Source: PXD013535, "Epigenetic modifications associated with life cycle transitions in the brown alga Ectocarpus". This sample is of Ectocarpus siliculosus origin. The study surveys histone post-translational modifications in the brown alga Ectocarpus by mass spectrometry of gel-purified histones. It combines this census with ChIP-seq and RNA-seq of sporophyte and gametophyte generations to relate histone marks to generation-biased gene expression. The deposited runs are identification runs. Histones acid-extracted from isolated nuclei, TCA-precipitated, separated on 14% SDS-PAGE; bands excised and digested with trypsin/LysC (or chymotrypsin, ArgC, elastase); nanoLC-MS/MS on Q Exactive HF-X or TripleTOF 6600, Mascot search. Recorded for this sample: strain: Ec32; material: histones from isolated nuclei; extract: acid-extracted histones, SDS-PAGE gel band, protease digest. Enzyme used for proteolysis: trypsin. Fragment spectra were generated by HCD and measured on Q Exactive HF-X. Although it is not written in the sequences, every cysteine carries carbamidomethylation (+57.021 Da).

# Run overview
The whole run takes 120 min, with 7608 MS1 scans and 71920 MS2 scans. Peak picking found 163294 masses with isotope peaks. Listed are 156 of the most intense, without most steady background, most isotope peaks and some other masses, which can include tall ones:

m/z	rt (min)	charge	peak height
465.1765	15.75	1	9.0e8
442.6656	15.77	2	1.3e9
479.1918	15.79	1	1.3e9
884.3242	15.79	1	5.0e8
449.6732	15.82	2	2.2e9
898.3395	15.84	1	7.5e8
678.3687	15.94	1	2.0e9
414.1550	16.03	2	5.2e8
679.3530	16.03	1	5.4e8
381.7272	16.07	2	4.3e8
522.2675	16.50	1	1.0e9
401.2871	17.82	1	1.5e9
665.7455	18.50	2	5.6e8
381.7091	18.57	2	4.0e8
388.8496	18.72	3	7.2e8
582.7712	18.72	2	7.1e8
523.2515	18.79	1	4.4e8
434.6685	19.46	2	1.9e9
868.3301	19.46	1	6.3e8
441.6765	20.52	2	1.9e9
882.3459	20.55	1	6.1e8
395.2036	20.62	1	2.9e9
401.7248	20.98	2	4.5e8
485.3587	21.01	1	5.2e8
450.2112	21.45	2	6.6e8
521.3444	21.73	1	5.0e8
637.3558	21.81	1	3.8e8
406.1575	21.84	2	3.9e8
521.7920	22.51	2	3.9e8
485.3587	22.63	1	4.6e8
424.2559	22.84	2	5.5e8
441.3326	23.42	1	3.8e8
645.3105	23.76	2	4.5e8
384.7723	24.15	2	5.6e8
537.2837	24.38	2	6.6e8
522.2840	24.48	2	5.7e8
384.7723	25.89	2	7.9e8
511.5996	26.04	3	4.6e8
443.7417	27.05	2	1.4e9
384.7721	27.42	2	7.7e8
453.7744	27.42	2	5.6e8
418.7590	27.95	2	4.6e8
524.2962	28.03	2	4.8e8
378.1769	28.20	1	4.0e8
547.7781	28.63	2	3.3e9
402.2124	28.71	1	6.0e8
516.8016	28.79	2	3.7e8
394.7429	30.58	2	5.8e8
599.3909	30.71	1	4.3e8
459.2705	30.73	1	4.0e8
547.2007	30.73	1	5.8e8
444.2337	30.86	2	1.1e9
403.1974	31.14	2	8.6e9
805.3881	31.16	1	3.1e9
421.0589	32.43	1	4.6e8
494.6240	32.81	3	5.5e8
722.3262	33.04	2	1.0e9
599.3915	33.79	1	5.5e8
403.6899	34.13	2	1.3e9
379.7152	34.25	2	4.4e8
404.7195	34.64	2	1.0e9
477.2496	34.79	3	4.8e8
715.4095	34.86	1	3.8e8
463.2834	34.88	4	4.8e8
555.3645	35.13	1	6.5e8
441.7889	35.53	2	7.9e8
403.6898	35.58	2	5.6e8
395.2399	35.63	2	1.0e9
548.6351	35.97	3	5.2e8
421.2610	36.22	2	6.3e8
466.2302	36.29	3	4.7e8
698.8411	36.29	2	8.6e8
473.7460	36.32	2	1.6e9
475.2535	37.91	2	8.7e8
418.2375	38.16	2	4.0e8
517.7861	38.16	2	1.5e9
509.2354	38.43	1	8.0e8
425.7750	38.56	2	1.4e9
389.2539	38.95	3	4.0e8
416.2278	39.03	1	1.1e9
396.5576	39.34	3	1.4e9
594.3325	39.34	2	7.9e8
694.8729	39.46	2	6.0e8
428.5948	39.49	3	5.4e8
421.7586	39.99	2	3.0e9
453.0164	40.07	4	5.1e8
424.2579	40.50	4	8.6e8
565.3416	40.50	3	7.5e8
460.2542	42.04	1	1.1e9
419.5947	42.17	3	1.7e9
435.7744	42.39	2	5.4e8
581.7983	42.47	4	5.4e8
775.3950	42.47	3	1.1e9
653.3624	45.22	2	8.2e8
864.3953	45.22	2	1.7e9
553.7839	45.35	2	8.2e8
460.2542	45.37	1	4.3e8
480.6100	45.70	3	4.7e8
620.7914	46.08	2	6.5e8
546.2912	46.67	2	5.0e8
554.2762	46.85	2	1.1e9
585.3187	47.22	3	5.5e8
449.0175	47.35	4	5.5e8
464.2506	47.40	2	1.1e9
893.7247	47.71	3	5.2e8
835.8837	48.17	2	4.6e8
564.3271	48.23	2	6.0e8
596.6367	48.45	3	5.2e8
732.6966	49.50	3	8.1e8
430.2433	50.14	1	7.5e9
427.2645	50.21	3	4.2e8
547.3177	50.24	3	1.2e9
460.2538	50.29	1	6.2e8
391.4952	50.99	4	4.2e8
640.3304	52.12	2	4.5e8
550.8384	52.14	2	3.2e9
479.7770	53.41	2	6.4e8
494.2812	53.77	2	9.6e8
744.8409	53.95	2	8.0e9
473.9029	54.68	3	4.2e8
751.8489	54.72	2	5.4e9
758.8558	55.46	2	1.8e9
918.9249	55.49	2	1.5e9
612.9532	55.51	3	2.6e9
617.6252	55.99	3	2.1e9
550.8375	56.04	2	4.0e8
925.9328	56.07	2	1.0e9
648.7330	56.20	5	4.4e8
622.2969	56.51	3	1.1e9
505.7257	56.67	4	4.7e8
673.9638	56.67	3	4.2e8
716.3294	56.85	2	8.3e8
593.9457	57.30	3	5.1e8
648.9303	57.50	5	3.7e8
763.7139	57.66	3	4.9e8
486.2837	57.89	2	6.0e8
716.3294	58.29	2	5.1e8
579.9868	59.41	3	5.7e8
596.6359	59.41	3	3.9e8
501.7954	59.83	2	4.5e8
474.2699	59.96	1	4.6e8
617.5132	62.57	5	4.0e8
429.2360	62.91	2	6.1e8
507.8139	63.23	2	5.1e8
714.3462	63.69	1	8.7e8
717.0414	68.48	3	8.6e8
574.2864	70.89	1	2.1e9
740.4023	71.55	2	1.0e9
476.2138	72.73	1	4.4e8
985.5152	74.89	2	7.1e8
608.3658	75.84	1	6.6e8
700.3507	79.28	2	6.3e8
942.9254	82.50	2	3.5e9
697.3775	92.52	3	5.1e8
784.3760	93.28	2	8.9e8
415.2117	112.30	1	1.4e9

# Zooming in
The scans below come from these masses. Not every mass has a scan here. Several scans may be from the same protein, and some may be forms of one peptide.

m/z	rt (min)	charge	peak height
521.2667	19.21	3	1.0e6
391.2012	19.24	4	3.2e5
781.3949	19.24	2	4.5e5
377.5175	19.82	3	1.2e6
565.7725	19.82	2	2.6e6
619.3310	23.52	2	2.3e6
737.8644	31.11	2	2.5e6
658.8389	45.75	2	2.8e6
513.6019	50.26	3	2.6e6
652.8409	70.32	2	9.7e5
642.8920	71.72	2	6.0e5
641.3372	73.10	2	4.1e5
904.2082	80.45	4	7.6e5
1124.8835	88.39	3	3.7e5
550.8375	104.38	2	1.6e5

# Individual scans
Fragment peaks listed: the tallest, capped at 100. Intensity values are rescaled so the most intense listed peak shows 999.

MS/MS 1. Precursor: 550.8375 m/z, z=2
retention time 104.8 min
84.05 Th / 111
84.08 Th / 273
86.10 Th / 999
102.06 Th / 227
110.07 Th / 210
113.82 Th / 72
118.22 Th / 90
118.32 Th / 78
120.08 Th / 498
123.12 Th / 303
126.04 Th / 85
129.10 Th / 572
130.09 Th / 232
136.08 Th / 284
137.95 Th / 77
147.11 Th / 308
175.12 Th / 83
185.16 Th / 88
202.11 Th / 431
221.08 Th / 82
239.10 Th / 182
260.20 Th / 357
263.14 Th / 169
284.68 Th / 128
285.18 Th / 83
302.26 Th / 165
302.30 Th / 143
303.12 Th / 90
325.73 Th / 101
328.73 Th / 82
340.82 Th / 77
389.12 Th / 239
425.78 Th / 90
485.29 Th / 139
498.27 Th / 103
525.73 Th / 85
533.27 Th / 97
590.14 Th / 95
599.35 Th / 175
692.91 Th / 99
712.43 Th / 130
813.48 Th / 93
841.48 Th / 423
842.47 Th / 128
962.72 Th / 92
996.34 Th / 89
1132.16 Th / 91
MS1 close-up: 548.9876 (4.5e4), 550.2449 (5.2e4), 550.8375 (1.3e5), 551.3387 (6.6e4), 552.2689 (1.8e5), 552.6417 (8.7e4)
Candidate peptides: not identified

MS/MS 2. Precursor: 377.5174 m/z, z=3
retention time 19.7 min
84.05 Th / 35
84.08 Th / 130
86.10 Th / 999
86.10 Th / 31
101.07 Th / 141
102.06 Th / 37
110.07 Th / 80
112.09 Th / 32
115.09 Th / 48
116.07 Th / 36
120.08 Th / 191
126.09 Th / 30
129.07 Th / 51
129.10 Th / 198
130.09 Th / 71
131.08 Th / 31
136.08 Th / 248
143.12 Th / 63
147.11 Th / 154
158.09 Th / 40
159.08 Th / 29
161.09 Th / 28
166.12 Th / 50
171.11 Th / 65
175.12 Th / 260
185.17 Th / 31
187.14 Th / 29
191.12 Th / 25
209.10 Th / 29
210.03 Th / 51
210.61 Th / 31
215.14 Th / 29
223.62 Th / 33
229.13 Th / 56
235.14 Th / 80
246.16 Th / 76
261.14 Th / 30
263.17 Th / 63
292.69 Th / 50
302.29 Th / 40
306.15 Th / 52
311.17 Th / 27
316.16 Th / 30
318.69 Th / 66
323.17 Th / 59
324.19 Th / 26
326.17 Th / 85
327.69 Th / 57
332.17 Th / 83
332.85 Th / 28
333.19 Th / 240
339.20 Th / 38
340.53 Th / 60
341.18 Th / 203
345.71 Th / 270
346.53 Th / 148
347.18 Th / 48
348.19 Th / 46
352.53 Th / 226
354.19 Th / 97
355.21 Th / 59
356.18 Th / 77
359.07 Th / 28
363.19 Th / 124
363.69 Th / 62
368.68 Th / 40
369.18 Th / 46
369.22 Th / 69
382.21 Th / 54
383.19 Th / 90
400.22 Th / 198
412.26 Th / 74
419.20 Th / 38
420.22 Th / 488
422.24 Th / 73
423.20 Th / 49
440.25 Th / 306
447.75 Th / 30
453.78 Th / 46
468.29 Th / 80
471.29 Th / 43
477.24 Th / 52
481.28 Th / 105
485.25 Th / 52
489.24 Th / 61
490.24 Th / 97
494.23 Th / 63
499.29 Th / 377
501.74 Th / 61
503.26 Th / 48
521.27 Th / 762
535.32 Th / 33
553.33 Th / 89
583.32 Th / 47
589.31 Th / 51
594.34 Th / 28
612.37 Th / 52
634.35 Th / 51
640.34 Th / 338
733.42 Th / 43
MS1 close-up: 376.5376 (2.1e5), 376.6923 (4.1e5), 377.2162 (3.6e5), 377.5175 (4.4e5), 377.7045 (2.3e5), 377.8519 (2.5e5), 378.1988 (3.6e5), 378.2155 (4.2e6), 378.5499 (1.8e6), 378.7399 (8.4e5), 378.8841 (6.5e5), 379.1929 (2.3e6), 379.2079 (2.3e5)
Candidate peptides:
  GAFEHHAAYK [0.90]
Protein: Uncharacterized protein (Esi_0150_0067, D7FL08)
Peak identities:
E-H2O immonium: 84.05
K-NH3 immonium: 84.08
a(2): 101.07
E immonium: 102.06
H immonium: 110.07
F immonium: 120.08
b(2): 129.07
y(1)-H2O: 129.10
y(1)-NH3: 130.09
Y immonium: 136.08
y(1): 147.11
y(6)++: 363.69
y(7)-H2O++: 419.20
y(8)++: 501.74
y(5): 589.31
Likely co-fragmented peptide: IGDIHAK (2+), giving b(2) 171.11, y(3) 355.21, y(4) 468.29, y(5) 583.32, y(6) 640.34

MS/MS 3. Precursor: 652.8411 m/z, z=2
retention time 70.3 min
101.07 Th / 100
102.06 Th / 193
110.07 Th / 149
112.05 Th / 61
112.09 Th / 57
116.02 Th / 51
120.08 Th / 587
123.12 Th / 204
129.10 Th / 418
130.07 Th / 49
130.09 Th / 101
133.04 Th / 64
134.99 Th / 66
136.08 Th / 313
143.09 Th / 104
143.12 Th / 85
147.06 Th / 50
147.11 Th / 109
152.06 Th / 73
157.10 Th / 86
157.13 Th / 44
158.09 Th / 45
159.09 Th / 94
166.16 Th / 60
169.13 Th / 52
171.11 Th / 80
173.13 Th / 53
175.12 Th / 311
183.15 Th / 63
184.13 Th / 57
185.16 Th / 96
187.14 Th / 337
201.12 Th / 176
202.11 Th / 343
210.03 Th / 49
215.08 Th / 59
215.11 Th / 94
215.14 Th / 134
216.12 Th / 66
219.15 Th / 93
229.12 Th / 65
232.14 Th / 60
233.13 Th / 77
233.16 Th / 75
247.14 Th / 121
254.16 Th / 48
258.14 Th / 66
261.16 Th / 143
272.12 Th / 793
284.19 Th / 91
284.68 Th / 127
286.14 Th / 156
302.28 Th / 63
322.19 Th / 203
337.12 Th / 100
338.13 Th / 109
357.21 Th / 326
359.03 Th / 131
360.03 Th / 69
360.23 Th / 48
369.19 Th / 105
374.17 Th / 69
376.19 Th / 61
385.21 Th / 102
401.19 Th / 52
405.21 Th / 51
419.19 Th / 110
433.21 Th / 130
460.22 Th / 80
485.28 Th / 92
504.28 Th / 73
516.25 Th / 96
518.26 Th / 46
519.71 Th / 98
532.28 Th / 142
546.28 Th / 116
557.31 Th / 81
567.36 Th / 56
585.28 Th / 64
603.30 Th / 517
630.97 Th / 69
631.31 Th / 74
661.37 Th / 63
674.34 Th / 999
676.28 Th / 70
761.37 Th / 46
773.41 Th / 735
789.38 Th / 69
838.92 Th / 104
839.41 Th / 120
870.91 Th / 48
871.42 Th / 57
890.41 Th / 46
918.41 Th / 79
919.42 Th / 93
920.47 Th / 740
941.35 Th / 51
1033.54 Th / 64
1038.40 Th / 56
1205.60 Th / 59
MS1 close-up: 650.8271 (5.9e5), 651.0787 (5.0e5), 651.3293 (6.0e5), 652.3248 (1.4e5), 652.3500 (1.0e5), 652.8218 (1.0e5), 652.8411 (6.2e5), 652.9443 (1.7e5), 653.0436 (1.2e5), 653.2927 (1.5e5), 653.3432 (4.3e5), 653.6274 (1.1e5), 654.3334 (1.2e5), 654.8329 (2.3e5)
Candidate peptides:
  VGDIFVAGGAWGR [0.99]
Protein: Translation initiation factor IF-2, chloroplastic (PTIF2, D7FJE9)
Peak identities:
R-NH3 immonium: 112.09
F immonium: 120.08
a(2): 129.10
internal VA-CO: 143.12
b(2): 157.10
y(1)-NH3: 158.09
W immonium: 159.09
internal VA: 171.11
y(1): 175.12
internal DI-CO: 201.12
internal FV-CO: 219.15
internal DI: 229.12
y(2): 232.14
internal IF-CO: 233.16
internal FV: 247.14
internal IF: 261.16
b(3): 272.12
internal GDI: 286.14
a(4): 357.21
internal IFV: 360.23
internal DIF: 376.19
b(4): 385.21
y(3)-NH3: 401.19
internal GDIF: 433.21
a(5): 504.28
b(5): 532.28
y(5): 546.28
y(6): 603.30
y(7): 674.34
y(8): 773.41
y(9): 920.47
y(12): 1205.60

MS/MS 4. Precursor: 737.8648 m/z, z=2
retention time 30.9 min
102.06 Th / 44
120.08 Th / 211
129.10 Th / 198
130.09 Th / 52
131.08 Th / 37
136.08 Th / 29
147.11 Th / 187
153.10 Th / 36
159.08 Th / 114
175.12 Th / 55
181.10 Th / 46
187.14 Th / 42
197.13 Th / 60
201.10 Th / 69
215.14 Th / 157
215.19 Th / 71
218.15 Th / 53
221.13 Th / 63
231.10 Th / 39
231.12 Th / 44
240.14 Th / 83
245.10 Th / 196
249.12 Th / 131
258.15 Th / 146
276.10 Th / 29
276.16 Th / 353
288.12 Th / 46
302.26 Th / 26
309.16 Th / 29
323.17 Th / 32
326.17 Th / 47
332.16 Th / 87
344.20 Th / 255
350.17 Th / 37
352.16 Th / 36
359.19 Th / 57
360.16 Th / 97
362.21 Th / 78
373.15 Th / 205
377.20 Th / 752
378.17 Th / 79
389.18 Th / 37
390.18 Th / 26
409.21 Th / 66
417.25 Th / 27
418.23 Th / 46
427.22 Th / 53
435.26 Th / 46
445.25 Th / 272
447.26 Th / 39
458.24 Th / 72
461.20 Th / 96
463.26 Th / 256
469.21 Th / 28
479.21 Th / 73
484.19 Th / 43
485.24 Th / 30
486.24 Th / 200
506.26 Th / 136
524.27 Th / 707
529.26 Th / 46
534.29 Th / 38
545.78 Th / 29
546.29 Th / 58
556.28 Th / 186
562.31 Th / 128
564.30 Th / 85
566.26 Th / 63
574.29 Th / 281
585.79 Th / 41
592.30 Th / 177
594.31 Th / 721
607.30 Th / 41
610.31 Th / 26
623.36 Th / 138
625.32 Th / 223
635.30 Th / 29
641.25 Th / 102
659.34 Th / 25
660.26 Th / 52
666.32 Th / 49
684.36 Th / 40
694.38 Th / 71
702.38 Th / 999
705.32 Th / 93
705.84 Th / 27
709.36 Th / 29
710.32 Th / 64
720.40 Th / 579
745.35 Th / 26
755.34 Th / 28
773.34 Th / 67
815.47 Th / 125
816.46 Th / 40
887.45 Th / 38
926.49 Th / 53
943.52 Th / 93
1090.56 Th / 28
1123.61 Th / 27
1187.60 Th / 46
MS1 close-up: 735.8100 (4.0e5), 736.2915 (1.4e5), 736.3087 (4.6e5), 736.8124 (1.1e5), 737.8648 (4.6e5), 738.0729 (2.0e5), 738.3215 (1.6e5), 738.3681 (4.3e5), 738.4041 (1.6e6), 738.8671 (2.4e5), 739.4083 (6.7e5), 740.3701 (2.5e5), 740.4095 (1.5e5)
Candidate peptides: no confident match

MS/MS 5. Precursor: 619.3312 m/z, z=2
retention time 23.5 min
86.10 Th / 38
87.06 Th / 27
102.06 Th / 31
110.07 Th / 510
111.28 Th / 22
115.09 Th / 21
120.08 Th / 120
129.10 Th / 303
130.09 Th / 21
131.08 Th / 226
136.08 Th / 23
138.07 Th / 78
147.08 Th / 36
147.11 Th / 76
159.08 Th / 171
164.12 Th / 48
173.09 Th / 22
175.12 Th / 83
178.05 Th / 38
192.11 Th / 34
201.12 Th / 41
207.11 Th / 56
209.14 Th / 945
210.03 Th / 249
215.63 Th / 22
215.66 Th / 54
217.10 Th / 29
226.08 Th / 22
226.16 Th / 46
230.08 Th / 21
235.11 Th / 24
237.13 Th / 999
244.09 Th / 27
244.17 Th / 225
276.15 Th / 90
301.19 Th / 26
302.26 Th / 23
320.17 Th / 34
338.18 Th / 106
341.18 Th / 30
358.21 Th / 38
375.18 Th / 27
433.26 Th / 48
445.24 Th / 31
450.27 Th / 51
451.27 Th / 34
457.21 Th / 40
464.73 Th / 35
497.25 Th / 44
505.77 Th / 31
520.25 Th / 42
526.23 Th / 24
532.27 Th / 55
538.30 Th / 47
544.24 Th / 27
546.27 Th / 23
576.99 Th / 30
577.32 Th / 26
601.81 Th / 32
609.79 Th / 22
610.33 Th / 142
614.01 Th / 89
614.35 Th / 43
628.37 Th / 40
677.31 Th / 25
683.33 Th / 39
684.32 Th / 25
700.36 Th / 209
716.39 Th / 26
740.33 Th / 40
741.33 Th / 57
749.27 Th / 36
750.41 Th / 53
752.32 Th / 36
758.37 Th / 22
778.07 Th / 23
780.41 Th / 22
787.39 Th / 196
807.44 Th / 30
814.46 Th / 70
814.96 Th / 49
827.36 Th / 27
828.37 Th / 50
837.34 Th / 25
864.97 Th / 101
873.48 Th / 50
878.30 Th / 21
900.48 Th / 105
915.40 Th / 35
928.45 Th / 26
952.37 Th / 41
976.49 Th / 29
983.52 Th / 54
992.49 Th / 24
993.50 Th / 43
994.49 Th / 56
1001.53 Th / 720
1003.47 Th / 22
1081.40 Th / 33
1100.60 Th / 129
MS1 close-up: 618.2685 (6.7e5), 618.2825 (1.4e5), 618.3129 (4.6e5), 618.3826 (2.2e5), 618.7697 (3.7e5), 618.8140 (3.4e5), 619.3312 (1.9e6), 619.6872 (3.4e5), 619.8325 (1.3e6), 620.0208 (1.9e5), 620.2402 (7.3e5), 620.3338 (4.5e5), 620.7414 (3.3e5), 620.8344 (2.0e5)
Candidate peptides:
  HVTISPASSNPK [0.99]
Protein: Uncharacterized protein (Esi_0150_0067, D7FL08)
Peak identities:
L/I immonium: 86.10
N immonium: 87.06
H immonium: 110.07
y(1)-H2O: 129.10
y(1)-NH3: 130.09
internal AS-CO: 131.08
y(1): 147.11
internal AS: 159.08
internal VT: 201.12
a(2): 209.14
y(2)-H2O: 226.16
b(2): 237.13
y(2): 244.17
b(3)-H2O: 320.17
b(3): 338.18
y(3)-NH3: 341.18
y(3): 358.21
b(4)-H2O: 433.26
y(4): 445.24
b(4): 451.27
internal PASSN: 457.21
y(5): 532.27
b(5): 538.30
precursor-H2O++: 610.33
y(7)-NH3: 683.33
y(7): 700.36
y(8): 787.39
y(9): 900.48
b(10)-H2O: 976.49
y(10)-H2O: 983.52
b(10): 994.49
y(10): 1001.53
y(11): 1100.60

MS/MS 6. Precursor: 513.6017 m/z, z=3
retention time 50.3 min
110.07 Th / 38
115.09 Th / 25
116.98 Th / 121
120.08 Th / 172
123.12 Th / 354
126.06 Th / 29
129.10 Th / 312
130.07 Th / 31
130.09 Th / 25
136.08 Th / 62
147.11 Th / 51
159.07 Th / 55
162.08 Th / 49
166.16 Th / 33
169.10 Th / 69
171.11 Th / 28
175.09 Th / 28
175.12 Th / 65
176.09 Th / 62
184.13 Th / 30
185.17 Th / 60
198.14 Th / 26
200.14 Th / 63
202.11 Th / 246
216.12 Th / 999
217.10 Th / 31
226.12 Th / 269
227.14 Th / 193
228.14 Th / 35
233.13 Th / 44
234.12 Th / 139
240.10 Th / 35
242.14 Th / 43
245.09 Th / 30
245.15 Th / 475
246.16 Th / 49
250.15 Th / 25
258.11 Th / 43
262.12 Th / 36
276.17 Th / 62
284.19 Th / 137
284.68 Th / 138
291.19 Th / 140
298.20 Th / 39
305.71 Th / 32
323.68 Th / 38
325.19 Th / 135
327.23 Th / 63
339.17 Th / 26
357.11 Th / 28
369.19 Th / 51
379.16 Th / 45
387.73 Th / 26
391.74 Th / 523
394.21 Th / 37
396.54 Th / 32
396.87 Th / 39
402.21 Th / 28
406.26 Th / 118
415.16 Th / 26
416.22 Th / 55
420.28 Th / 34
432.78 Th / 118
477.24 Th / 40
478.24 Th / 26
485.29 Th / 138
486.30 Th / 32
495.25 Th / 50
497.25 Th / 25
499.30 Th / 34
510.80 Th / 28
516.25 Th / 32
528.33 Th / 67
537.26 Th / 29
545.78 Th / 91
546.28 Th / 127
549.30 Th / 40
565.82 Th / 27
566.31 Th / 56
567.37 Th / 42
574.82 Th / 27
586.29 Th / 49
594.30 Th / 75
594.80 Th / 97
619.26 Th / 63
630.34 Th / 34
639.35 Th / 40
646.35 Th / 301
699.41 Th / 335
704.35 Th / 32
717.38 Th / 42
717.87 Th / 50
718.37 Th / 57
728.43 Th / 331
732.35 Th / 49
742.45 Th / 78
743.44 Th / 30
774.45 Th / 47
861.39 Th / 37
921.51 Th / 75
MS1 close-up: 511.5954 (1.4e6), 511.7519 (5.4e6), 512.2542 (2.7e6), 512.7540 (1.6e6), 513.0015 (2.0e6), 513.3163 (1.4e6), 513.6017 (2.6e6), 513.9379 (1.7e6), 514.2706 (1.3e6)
Candidate peptides:
  NFEQVFKPSSSLR [0.90]
Protein: Uncharacterized protein (Esi_0150_0067, D7FL08)
Peak identities:
F immonium: 120.08
y(1): 175.12
a(2): 234.12
b(2)-NH3: 245.09
b(2): 262.12
y(6)++: 323.68
y(7)++: 387.73
y(9)++: 510.80
y(5): 549.30
y(10)-H2O++: 565.82
y(10)-NH3++: 566.31
y(10)++: 574.82
y(11)-H2O++: 630.34
y(11)++: 639.35
y(6): 646.35
y(7): 774.45
y(8): 921.51

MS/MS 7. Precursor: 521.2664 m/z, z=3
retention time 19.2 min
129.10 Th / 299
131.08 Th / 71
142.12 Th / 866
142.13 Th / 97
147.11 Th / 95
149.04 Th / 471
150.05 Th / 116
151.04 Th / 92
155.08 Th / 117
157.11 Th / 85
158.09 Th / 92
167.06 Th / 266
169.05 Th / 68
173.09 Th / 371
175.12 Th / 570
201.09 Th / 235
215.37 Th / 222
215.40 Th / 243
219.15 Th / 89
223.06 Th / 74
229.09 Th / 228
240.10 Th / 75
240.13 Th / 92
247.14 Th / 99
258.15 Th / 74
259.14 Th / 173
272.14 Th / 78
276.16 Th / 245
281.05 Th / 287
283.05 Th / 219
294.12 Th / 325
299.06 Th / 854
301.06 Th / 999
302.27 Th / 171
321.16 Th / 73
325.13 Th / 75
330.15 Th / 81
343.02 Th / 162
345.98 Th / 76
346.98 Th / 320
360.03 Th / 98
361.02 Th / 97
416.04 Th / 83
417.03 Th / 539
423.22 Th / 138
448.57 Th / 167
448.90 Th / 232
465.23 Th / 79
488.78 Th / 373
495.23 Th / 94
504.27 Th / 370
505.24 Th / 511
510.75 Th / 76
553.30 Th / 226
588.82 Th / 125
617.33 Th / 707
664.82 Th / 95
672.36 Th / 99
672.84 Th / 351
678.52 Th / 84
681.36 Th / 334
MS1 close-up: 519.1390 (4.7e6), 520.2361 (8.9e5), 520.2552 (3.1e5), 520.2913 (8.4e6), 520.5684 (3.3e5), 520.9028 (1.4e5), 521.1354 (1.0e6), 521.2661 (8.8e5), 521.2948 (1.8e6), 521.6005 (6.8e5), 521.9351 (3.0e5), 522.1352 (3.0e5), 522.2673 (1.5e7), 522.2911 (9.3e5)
Candidate peptides:
  AEQGAEGGHPTVRPR [0.90]
Protein: Uncharacterized protein (Esi_0150_0067, D7FL08)
Peak identities:
y(1)-H2O: 157.11
y(1)-NH3: 158.09
a(2): 173.09
y(1): 175.12
b(2): 201.09
y(9)++: 488.78
y(10)++: 553.30
y(11)++: 588.82
y(12)++: 617.33
y(13)-NH3++: 672.84
y(13)++: 681.36

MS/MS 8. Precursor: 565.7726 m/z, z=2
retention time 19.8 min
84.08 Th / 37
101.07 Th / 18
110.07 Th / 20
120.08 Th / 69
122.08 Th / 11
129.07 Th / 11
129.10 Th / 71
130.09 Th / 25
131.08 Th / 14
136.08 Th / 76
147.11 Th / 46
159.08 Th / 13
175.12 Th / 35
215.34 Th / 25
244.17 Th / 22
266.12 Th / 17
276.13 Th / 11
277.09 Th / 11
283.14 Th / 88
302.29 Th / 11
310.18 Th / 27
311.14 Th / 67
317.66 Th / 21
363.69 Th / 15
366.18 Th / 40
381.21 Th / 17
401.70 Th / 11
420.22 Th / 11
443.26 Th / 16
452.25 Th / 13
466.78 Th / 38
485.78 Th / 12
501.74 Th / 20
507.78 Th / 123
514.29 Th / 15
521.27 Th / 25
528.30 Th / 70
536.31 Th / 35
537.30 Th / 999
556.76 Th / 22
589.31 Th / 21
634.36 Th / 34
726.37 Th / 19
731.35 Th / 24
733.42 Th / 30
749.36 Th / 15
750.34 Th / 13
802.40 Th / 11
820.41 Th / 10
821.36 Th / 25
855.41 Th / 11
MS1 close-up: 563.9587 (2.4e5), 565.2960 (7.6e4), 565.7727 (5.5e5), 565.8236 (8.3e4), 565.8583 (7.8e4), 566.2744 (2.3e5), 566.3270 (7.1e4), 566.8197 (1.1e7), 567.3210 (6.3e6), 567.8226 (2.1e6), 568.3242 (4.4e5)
Same neutral mass as scan 2, at another charge and at about the same time. The peaks in common include scan 2's b(2), y(1), y(5), y(6)++ and y(8)++.
Candidate peptides:
  GAFEHHAAYK [0.99]
Protein: Uncharacterized protein (Esi_0150_0067, D7FL08)
Peak identities:
K-NH3 immonium: 84.08
a(2): 101.07
H immonium: 110.07
F immonium: 120.08
b(2): 129.07
y(1)-H2O: 129.10
y(1)-NH3: 130.09
Y immonium: 136.08
y(1): 147.11
b(3): 276.13
y(2): 310.18
y(6)++: 363.69
y(3): 381.21
y(4): 452.25
y(8)++: 501.74
precursor-H2O++: 556.76
y(5): 589.31
y(6): 726.37
b(7): 750.34
b(8): 821.36
y(7): 855.41

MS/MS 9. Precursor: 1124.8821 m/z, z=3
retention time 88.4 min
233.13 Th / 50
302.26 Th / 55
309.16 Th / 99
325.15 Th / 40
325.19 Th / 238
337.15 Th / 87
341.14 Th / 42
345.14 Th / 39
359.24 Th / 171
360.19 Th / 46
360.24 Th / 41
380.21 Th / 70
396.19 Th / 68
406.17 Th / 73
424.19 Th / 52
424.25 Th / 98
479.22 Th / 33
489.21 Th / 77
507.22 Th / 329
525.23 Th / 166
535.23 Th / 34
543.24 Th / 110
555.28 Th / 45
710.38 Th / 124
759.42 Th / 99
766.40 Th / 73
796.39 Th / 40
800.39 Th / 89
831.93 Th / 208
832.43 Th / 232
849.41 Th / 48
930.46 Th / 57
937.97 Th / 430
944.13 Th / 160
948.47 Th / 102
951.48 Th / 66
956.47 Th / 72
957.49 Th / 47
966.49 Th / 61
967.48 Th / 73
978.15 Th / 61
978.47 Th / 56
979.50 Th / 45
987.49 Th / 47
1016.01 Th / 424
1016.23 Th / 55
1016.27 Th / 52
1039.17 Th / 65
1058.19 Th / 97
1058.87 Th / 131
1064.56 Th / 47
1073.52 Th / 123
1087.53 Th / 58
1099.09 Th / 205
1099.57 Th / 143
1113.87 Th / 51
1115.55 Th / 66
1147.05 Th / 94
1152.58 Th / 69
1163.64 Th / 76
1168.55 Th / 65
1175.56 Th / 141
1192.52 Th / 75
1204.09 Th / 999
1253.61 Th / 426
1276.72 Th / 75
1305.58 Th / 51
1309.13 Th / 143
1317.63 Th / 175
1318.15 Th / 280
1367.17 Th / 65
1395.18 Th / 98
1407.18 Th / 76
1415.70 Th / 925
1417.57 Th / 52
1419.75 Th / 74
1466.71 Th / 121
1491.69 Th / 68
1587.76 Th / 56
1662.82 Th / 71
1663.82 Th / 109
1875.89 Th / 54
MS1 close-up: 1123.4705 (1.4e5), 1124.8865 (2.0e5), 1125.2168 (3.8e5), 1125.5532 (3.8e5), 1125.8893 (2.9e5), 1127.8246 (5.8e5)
Candidate peptides:
  EAGPSTPVQVGGFDGVPDAGDVFTVVDREDIAR [0.99]
Protein: Translation initiation factor IF-2, chloroplastic (PTIF2, D7FJE9)
Peak identities:
internal PVQ: 325.19
b(4)-H2O: 337.15
y(3): 359.24
y(6)++: 380.21
b(5)-H2O: 424.19
internal PVQV: 424.25
b(6)-H2O: 525.23
b(6): 543.24
y(12)++: 710.38
y(6): 759.42
y(14)++: 796.39
y(15)++: 831.93
y(15)++ M+1: 832.43
b(9)-H2O: 849.41
y(17)++: 937.97
b(10)-H2O: 948.47
y(8)-NH3: 956.47
b(10): 966.49
y(18)++: 987.49
y(19)++: 1016.01
y(30)+++: 1039.17
y(31)+++: 1058.19
y(20)++: 1073.52
y(21)++: 1147.05
y(22)++: 1175.56
y(23)++: 1204.09
y(24)++: 1253.61
y(25)-NH3++: 1309.13
y(25)++: 1317.63
y(26)++: 1367.17
y(27)-NH3++: 1407.18
y(27)++: 1415.70
y(12): 1419.75
y(15): 1662.82
y(15) M+1: 1663.82

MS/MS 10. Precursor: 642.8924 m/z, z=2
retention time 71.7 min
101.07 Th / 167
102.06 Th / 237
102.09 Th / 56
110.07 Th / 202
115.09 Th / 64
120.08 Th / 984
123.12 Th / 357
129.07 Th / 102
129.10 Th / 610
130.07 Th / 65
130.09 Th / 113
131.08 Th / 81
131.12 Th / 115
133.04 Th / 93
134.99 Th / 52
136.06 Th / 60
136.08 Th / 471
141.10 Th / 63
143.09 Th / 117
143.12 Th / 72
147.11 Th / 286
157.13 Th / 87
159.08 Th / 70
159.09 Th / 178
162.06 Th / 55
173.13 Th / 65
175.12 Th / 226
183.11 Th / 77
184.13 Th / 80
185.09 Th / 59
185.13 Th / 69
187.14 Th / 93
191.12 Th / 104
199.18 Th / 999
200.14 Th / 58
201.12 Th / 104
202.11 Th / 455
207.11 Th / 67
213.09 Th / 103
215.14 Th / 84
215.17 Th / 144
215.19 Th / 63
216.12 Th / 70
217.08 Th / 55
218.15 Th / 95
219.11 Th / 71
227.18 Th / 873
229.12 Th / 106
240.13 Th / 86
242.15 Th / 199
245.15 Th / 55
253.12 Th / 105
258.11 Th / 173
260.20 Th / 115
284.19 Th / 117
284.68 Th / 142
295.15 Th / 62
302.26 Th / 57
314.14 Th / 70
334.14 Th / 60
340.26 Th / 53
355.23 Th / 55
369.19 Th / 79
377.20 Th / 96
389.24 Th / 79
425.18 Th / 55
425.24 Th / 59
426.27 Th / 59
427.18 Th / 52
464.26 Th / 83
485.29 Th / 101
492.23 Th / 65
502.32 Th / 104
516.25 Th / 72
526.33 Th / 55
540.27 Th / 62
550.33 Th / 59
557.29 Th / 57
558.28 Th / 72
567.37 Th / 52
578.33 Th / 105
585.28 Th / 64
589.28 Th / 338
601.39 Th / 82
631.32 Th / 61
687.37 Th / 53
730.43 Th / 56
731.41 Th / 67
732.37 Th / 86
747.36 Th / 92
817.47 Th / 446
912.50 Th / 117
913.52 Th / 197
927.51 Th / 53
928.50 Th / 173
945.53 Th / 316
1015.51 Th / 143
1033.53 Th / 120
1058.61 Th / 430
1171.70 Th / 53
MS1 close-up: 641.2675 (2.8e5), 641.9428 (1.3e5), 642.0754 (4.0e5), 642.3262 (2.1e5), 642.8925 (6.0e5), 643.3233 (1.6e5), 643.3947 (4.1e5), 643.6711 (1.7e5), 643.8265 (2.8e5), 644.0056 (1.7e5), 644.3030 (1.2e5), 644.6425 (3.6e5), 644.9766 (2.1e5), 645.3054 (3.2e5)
Candidate peptides:
  ILLQSEVLELK [0.99]
Protein: Translation initiation factor IF-2, chloroplastic (PTIF2, D7FJE9)
Peak identities:
Q immonium: 101.07
E immonium: 102.06
y(1)-H2O: 129.10
y(1)-NH3: 130.09
y(1): 147.11
a(2): 199.18
b(2): 227.18
y(2): 260.20
b(3): 340.26
internal LLQ: 355.23
y(3): 389.24
y(8)-H2O++: 464.26
y(4): 502.32
y(5): 601.39
y(7): 817.47
y(8)-H2O: 927.51
y(8)-NH3: 928.50
y(8): 945.53
y(9): 1058.61
y(10): 1171.70

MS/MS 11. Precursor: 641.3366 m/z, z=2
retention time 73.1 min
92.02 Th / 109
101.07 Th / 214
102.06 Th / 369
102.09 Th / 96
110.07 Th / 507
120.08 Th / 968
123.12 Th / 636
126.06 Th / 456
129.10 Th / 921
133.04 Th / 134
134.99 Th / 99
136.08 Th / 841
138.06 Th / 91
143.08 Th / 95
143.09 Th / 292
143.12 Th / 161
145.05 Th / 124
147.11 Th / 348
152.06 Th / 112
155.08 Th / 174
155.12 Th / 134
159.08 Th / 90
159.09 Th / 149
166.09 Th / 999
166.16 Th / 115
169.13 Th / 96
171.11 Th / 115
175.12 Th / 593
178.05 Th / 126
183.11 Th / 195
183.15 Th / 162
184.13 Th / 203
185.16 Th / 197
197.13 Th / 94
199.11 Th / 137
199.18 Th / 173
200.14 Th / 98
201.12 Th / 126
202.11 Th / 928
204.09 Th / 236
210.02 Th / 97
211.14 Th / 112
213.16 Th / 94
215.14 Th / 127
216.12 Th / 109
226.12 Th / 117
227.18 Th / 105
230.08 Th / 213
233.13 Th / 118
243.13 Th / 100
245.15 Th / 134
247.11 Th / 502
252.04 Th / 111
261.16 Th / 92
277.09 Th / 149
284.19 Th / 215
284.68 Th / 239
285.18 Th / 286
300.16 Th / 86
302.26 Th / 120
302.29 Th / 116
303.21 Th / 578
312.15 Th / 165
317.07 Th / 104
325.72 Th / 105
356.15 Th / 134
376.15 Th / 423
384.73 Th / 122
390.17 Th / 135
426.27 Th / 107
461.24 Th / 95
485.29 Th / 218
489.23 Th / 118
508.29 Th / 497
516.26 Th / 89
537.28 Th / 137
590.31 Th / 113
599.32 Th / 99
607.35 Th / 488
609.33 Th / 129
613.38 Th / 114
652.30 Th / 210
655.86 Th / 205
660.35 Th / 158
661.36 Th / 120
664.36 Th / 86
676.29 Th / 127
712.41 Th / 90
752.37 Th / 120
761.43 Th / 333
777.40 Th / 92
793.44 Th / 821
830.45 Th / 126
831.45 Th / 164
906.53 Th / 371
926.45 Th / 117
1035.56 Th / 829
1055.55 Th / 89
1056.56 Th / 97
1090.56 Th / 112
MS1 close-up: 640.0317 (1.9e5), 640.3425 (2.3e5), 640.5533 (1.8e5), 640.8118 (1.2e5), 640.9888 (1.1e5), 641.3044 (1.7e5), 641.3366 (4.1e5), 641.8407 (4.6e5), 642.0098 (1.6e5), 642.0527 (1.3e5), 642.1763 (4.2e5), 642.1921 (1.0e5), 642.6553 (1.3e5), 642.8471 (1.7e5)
Candidate peptides:
  VM[Oxidation]ELWVGYLR [0.99]
Protein: Uncharacterized protein (Esi_0150_0067, D7FL08)
Peak identities:
E immonium: 102.06
Y immonium: 136.08
W immonium: 159.09
y(1): 175.12
b(2)-CH4SO: 183.11
b(2): 247.11
b(3)-CH4SO: 312.15
b(3): 376.15
internal M[Oxidation]EL: 390.17
b(4): 489.23
y(4): 508.29
y(5): 607.35
y(6): 793.44
y(7): 906.53
y(8): 1035.56

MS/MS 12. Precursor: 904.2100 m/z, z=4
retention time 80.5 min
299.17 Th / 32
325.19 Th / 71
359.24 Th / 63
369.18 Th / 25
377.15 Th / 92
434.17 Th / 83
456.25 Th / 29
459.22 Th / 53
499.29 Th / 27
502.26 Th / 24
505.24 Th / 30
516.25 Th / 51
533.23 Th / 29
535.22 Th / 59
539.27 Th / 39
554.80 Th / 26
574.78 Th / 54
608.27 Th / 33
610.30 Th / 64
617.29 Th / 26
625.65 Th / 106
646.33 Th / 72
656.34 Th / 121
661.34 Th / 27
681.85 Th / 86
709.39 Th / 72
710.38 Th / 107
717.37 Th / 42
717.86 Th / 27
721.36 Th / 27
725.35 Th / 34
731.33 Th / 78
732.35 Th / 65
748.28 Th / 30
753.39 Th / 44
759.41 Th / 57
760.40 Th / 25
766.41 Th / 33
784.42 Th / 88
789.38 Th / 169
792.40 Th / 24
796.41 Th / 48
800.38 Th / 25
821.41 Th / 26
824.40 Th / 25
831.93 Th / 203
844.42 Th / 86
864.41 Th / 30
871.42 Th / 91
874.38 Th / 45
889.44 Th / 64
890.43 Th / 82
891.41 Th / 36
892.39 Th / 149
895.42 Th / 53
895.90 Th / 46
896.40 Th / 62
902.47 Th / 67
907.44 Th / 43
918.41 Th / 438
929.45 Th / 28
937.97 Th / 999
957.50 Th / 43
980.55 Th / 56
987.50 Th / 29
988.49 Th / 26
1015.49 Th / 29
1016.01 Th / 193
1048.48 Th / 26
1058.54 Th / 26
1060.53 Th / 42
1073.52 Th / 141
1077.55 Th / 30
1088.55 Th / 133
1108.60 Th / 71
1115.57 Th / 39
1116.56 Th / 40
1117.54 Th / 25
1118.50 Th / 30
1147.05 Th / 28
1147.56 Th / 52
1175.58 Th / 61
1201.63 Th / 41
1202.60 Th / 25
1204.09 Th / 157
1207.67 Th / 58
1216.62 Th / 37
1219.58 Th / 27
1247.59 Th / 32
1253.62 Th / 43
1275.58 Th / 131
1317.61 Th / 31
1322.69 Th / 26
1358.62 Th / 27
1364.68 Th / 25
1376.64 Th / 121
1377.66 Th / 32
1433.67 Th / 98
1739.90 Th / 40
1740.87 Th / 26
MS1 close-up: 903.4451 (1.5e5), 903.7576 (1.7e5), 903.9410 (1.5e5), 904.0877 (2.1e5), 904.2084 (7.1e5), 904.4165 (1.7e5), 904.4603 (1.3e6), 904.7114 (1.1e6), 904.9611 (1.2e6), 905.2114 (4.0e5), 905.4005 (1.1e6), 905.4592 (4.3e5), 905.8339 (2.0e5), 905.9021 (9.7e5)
Against scan 9, this peptide measures about 241.19 Da heavier. Shared peaks include that scan's y(17)++, y(18)++, y(19)++, y(20)++, y(21)++, y(22)++, y(23)++ and y(24)++. Shifted by that mass: that scan's b(6) to 784.42 (b(8) here), b(10) to 1207.67 (b(12) here).
Candidate peptides:
  IKEAGPSTPVQVGGFDGVPDAGDVFTVVDREDIAR [0.99]
Protein: Translation initiation factor IF-2, chloroplastic (PTIF2, D7FJE9)
Peak identities:
internal PVQ: 325.19
y(3): 359.24
internal GGFD: 377.15
b(5): 499.29
b(11)++: 554.80
y(17)+++: 625.65
y(12)++: 710.38
y(6): 759.41
b(8)-H2O: 766.41
b(8): 784.42
b(16)++: 792.40
y(14)++: 796.41
y(15)++: 831.93
y(16)++: 889.44
y(17)-NH3++: 929.45
y(17)++: 937.97
b(10): 980.55
y(18)++: 987.50
y(19)++: 1016.01
y(20)++: 1073.52
b(11): 1108.60
y(21)++: 1147.05
b(24)++: 1147.56
y(22)++: 1175.58
y(23)++: 1204.09
b(12): 1207.67
y(24)++: 1253.62
b(18): 1739.90
Likely co-fragmented peptide: IMAEYIWIGGSGQDLR (2+), giving b(5) 608.27, b(6) 721.36, y(8) 789.38, y(9) 902.47, b(7) 907.44, b(9) 1077.55, y(10) 1088.55, y(11) 1201.63

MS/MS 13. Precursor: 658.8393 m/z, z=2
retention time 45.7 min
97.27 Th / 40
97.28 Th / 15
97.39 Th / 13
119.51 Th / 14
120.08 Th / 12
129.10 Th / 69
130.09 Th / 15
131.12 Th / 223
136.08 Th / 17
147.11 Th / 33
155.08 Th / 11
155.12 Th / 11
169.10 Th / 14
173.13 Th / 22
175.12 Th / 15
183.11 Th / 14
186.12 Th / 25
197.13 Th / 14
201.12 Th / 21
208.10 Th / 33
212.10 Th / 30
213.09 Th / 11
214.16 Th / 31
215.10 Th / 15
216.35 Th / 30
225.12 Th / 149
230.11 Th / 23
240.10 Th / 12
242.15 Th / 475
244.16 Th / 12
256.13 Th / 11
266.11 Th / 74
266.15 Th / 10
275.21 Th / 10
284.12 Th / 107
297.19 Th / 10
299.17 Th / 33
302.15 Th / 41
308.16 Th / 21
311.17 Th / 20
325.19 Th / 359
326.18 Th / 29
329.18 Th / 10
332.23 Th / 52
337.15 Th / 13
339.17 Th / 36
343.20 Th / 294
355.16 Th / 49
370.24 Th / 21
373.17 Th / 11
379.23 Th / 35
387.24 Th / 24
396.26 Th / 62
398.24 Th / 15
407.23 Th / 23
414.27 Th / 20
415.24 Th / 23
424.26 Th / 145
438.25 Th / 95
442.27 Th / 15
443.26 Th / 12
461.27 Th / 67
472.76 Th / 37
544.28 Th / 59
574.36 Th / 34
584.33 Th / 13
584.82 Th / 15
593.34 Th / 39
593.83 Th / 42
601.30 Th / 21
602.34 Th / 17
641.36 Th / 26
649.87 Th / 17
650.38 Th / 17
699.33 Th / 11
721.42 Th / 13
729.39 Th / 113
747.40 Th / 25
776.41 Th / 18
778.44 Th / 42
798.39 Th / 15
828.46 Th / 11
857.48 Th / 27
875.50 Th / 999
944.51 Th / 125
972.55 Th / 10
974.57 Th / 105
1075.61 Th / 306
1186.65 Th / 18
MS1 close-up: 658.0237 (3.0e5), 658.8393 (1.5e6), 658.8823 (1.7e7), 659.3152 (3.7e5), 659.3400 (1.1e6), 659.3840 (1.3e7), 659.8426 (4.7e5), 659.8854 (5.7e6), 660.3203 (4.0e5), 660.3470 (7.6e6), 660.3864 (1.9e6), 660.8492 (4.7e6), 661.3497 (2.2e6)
Candidate peptides:
  [Acetyl]-ATSAPASGTGVEVK [0.90]
Protein: Uncharacterized protein (Esi_0150_0067, D7FL08)
Peak identities:
y(1)-H2O: 129.10
y(1)-NH3: 130.09
y(1): 147.11
b(2): 215.10
b(3)-H2O: 284.12
b(4)-H2O: 355.16
b(4): 373.17
y(10)++: 472.76
y(8): 776.41
y(10): 944.51
Likely co-fragmented peptide: LQTVPGFIEGKK (2+), giving b(2) 242.15, y(2) 275.21, y(3) 332.23, b(3) 343.20, b(4) 442.27, y(4) 461.27, y(5) 574.36, y(6) 721.42, y(7) 778.44, y(8) 875.50, y(9) 974.57, y(10) 1075.61

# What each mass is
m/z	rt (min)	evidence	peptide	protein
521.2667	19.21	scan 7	AEQGAEGGHPTVRPR	Uncharacterized protein (D7FL08)
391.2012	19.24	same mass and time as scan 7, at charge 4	AEQGAEGGHPTVRPR	Uncharacterized protein (D7FL08)
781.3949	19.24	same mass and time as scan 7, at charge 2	AEQGAEGGHPTVRPR	Uncharacterized protein (D7FL08)
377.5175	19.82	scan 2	GAFEHHAAYK	Uncharacterized protein (D7FL08)
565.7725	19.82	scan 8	GAFEHHAAYK	Uncharacterized protein (D7FL08)
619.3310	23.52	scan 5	HVTISPASSNPK	Uncharacterized protein (D7FL08)
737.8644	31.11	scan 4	unknown	-
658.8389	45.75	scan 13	[Acetyl]-ATSAPASGTGVEVK	Uncharacterized protein (D7FL08)
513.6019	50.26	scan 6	NFEQVFKPSSSLR	Uncharacterized protein (D7FL08)
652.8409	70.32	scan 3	VGDIFVAGGAWGR	PTIF2
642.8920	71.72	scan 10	ILLQSEVLELK	PTIF2
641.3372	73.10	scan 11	VM[Oxidation]ELWVGYLR	Uncharacterized protein (D7FL08)
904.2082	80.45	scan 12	IKEAGPSTPVQVGGFDGVPDAGDVFTVVDREDIAR	PTIF2
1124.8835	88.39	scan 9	EAGPSTPVQVGGFDGVPDAGDVFTVVDREDIAR	PTIF2
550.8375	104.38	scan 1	unknown	-

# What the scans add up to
- Scans 2, 5, 6, 7, 8, 11 and 13: 6 peptides of Uncharacterized protein (Esi_0150_0067, D7FL08). These scans cover residues 2-27, 33-55, 261-270 and 374-388 of its 398 residues.
- Scans 3, 9, 10 and 12: 4 peptides of Translation initiation factor IF-2, chloroplastic (PTIF2, D7FJE9). These scans cover residues 673-683, 718-730 and 742-776 of its 1017 residues.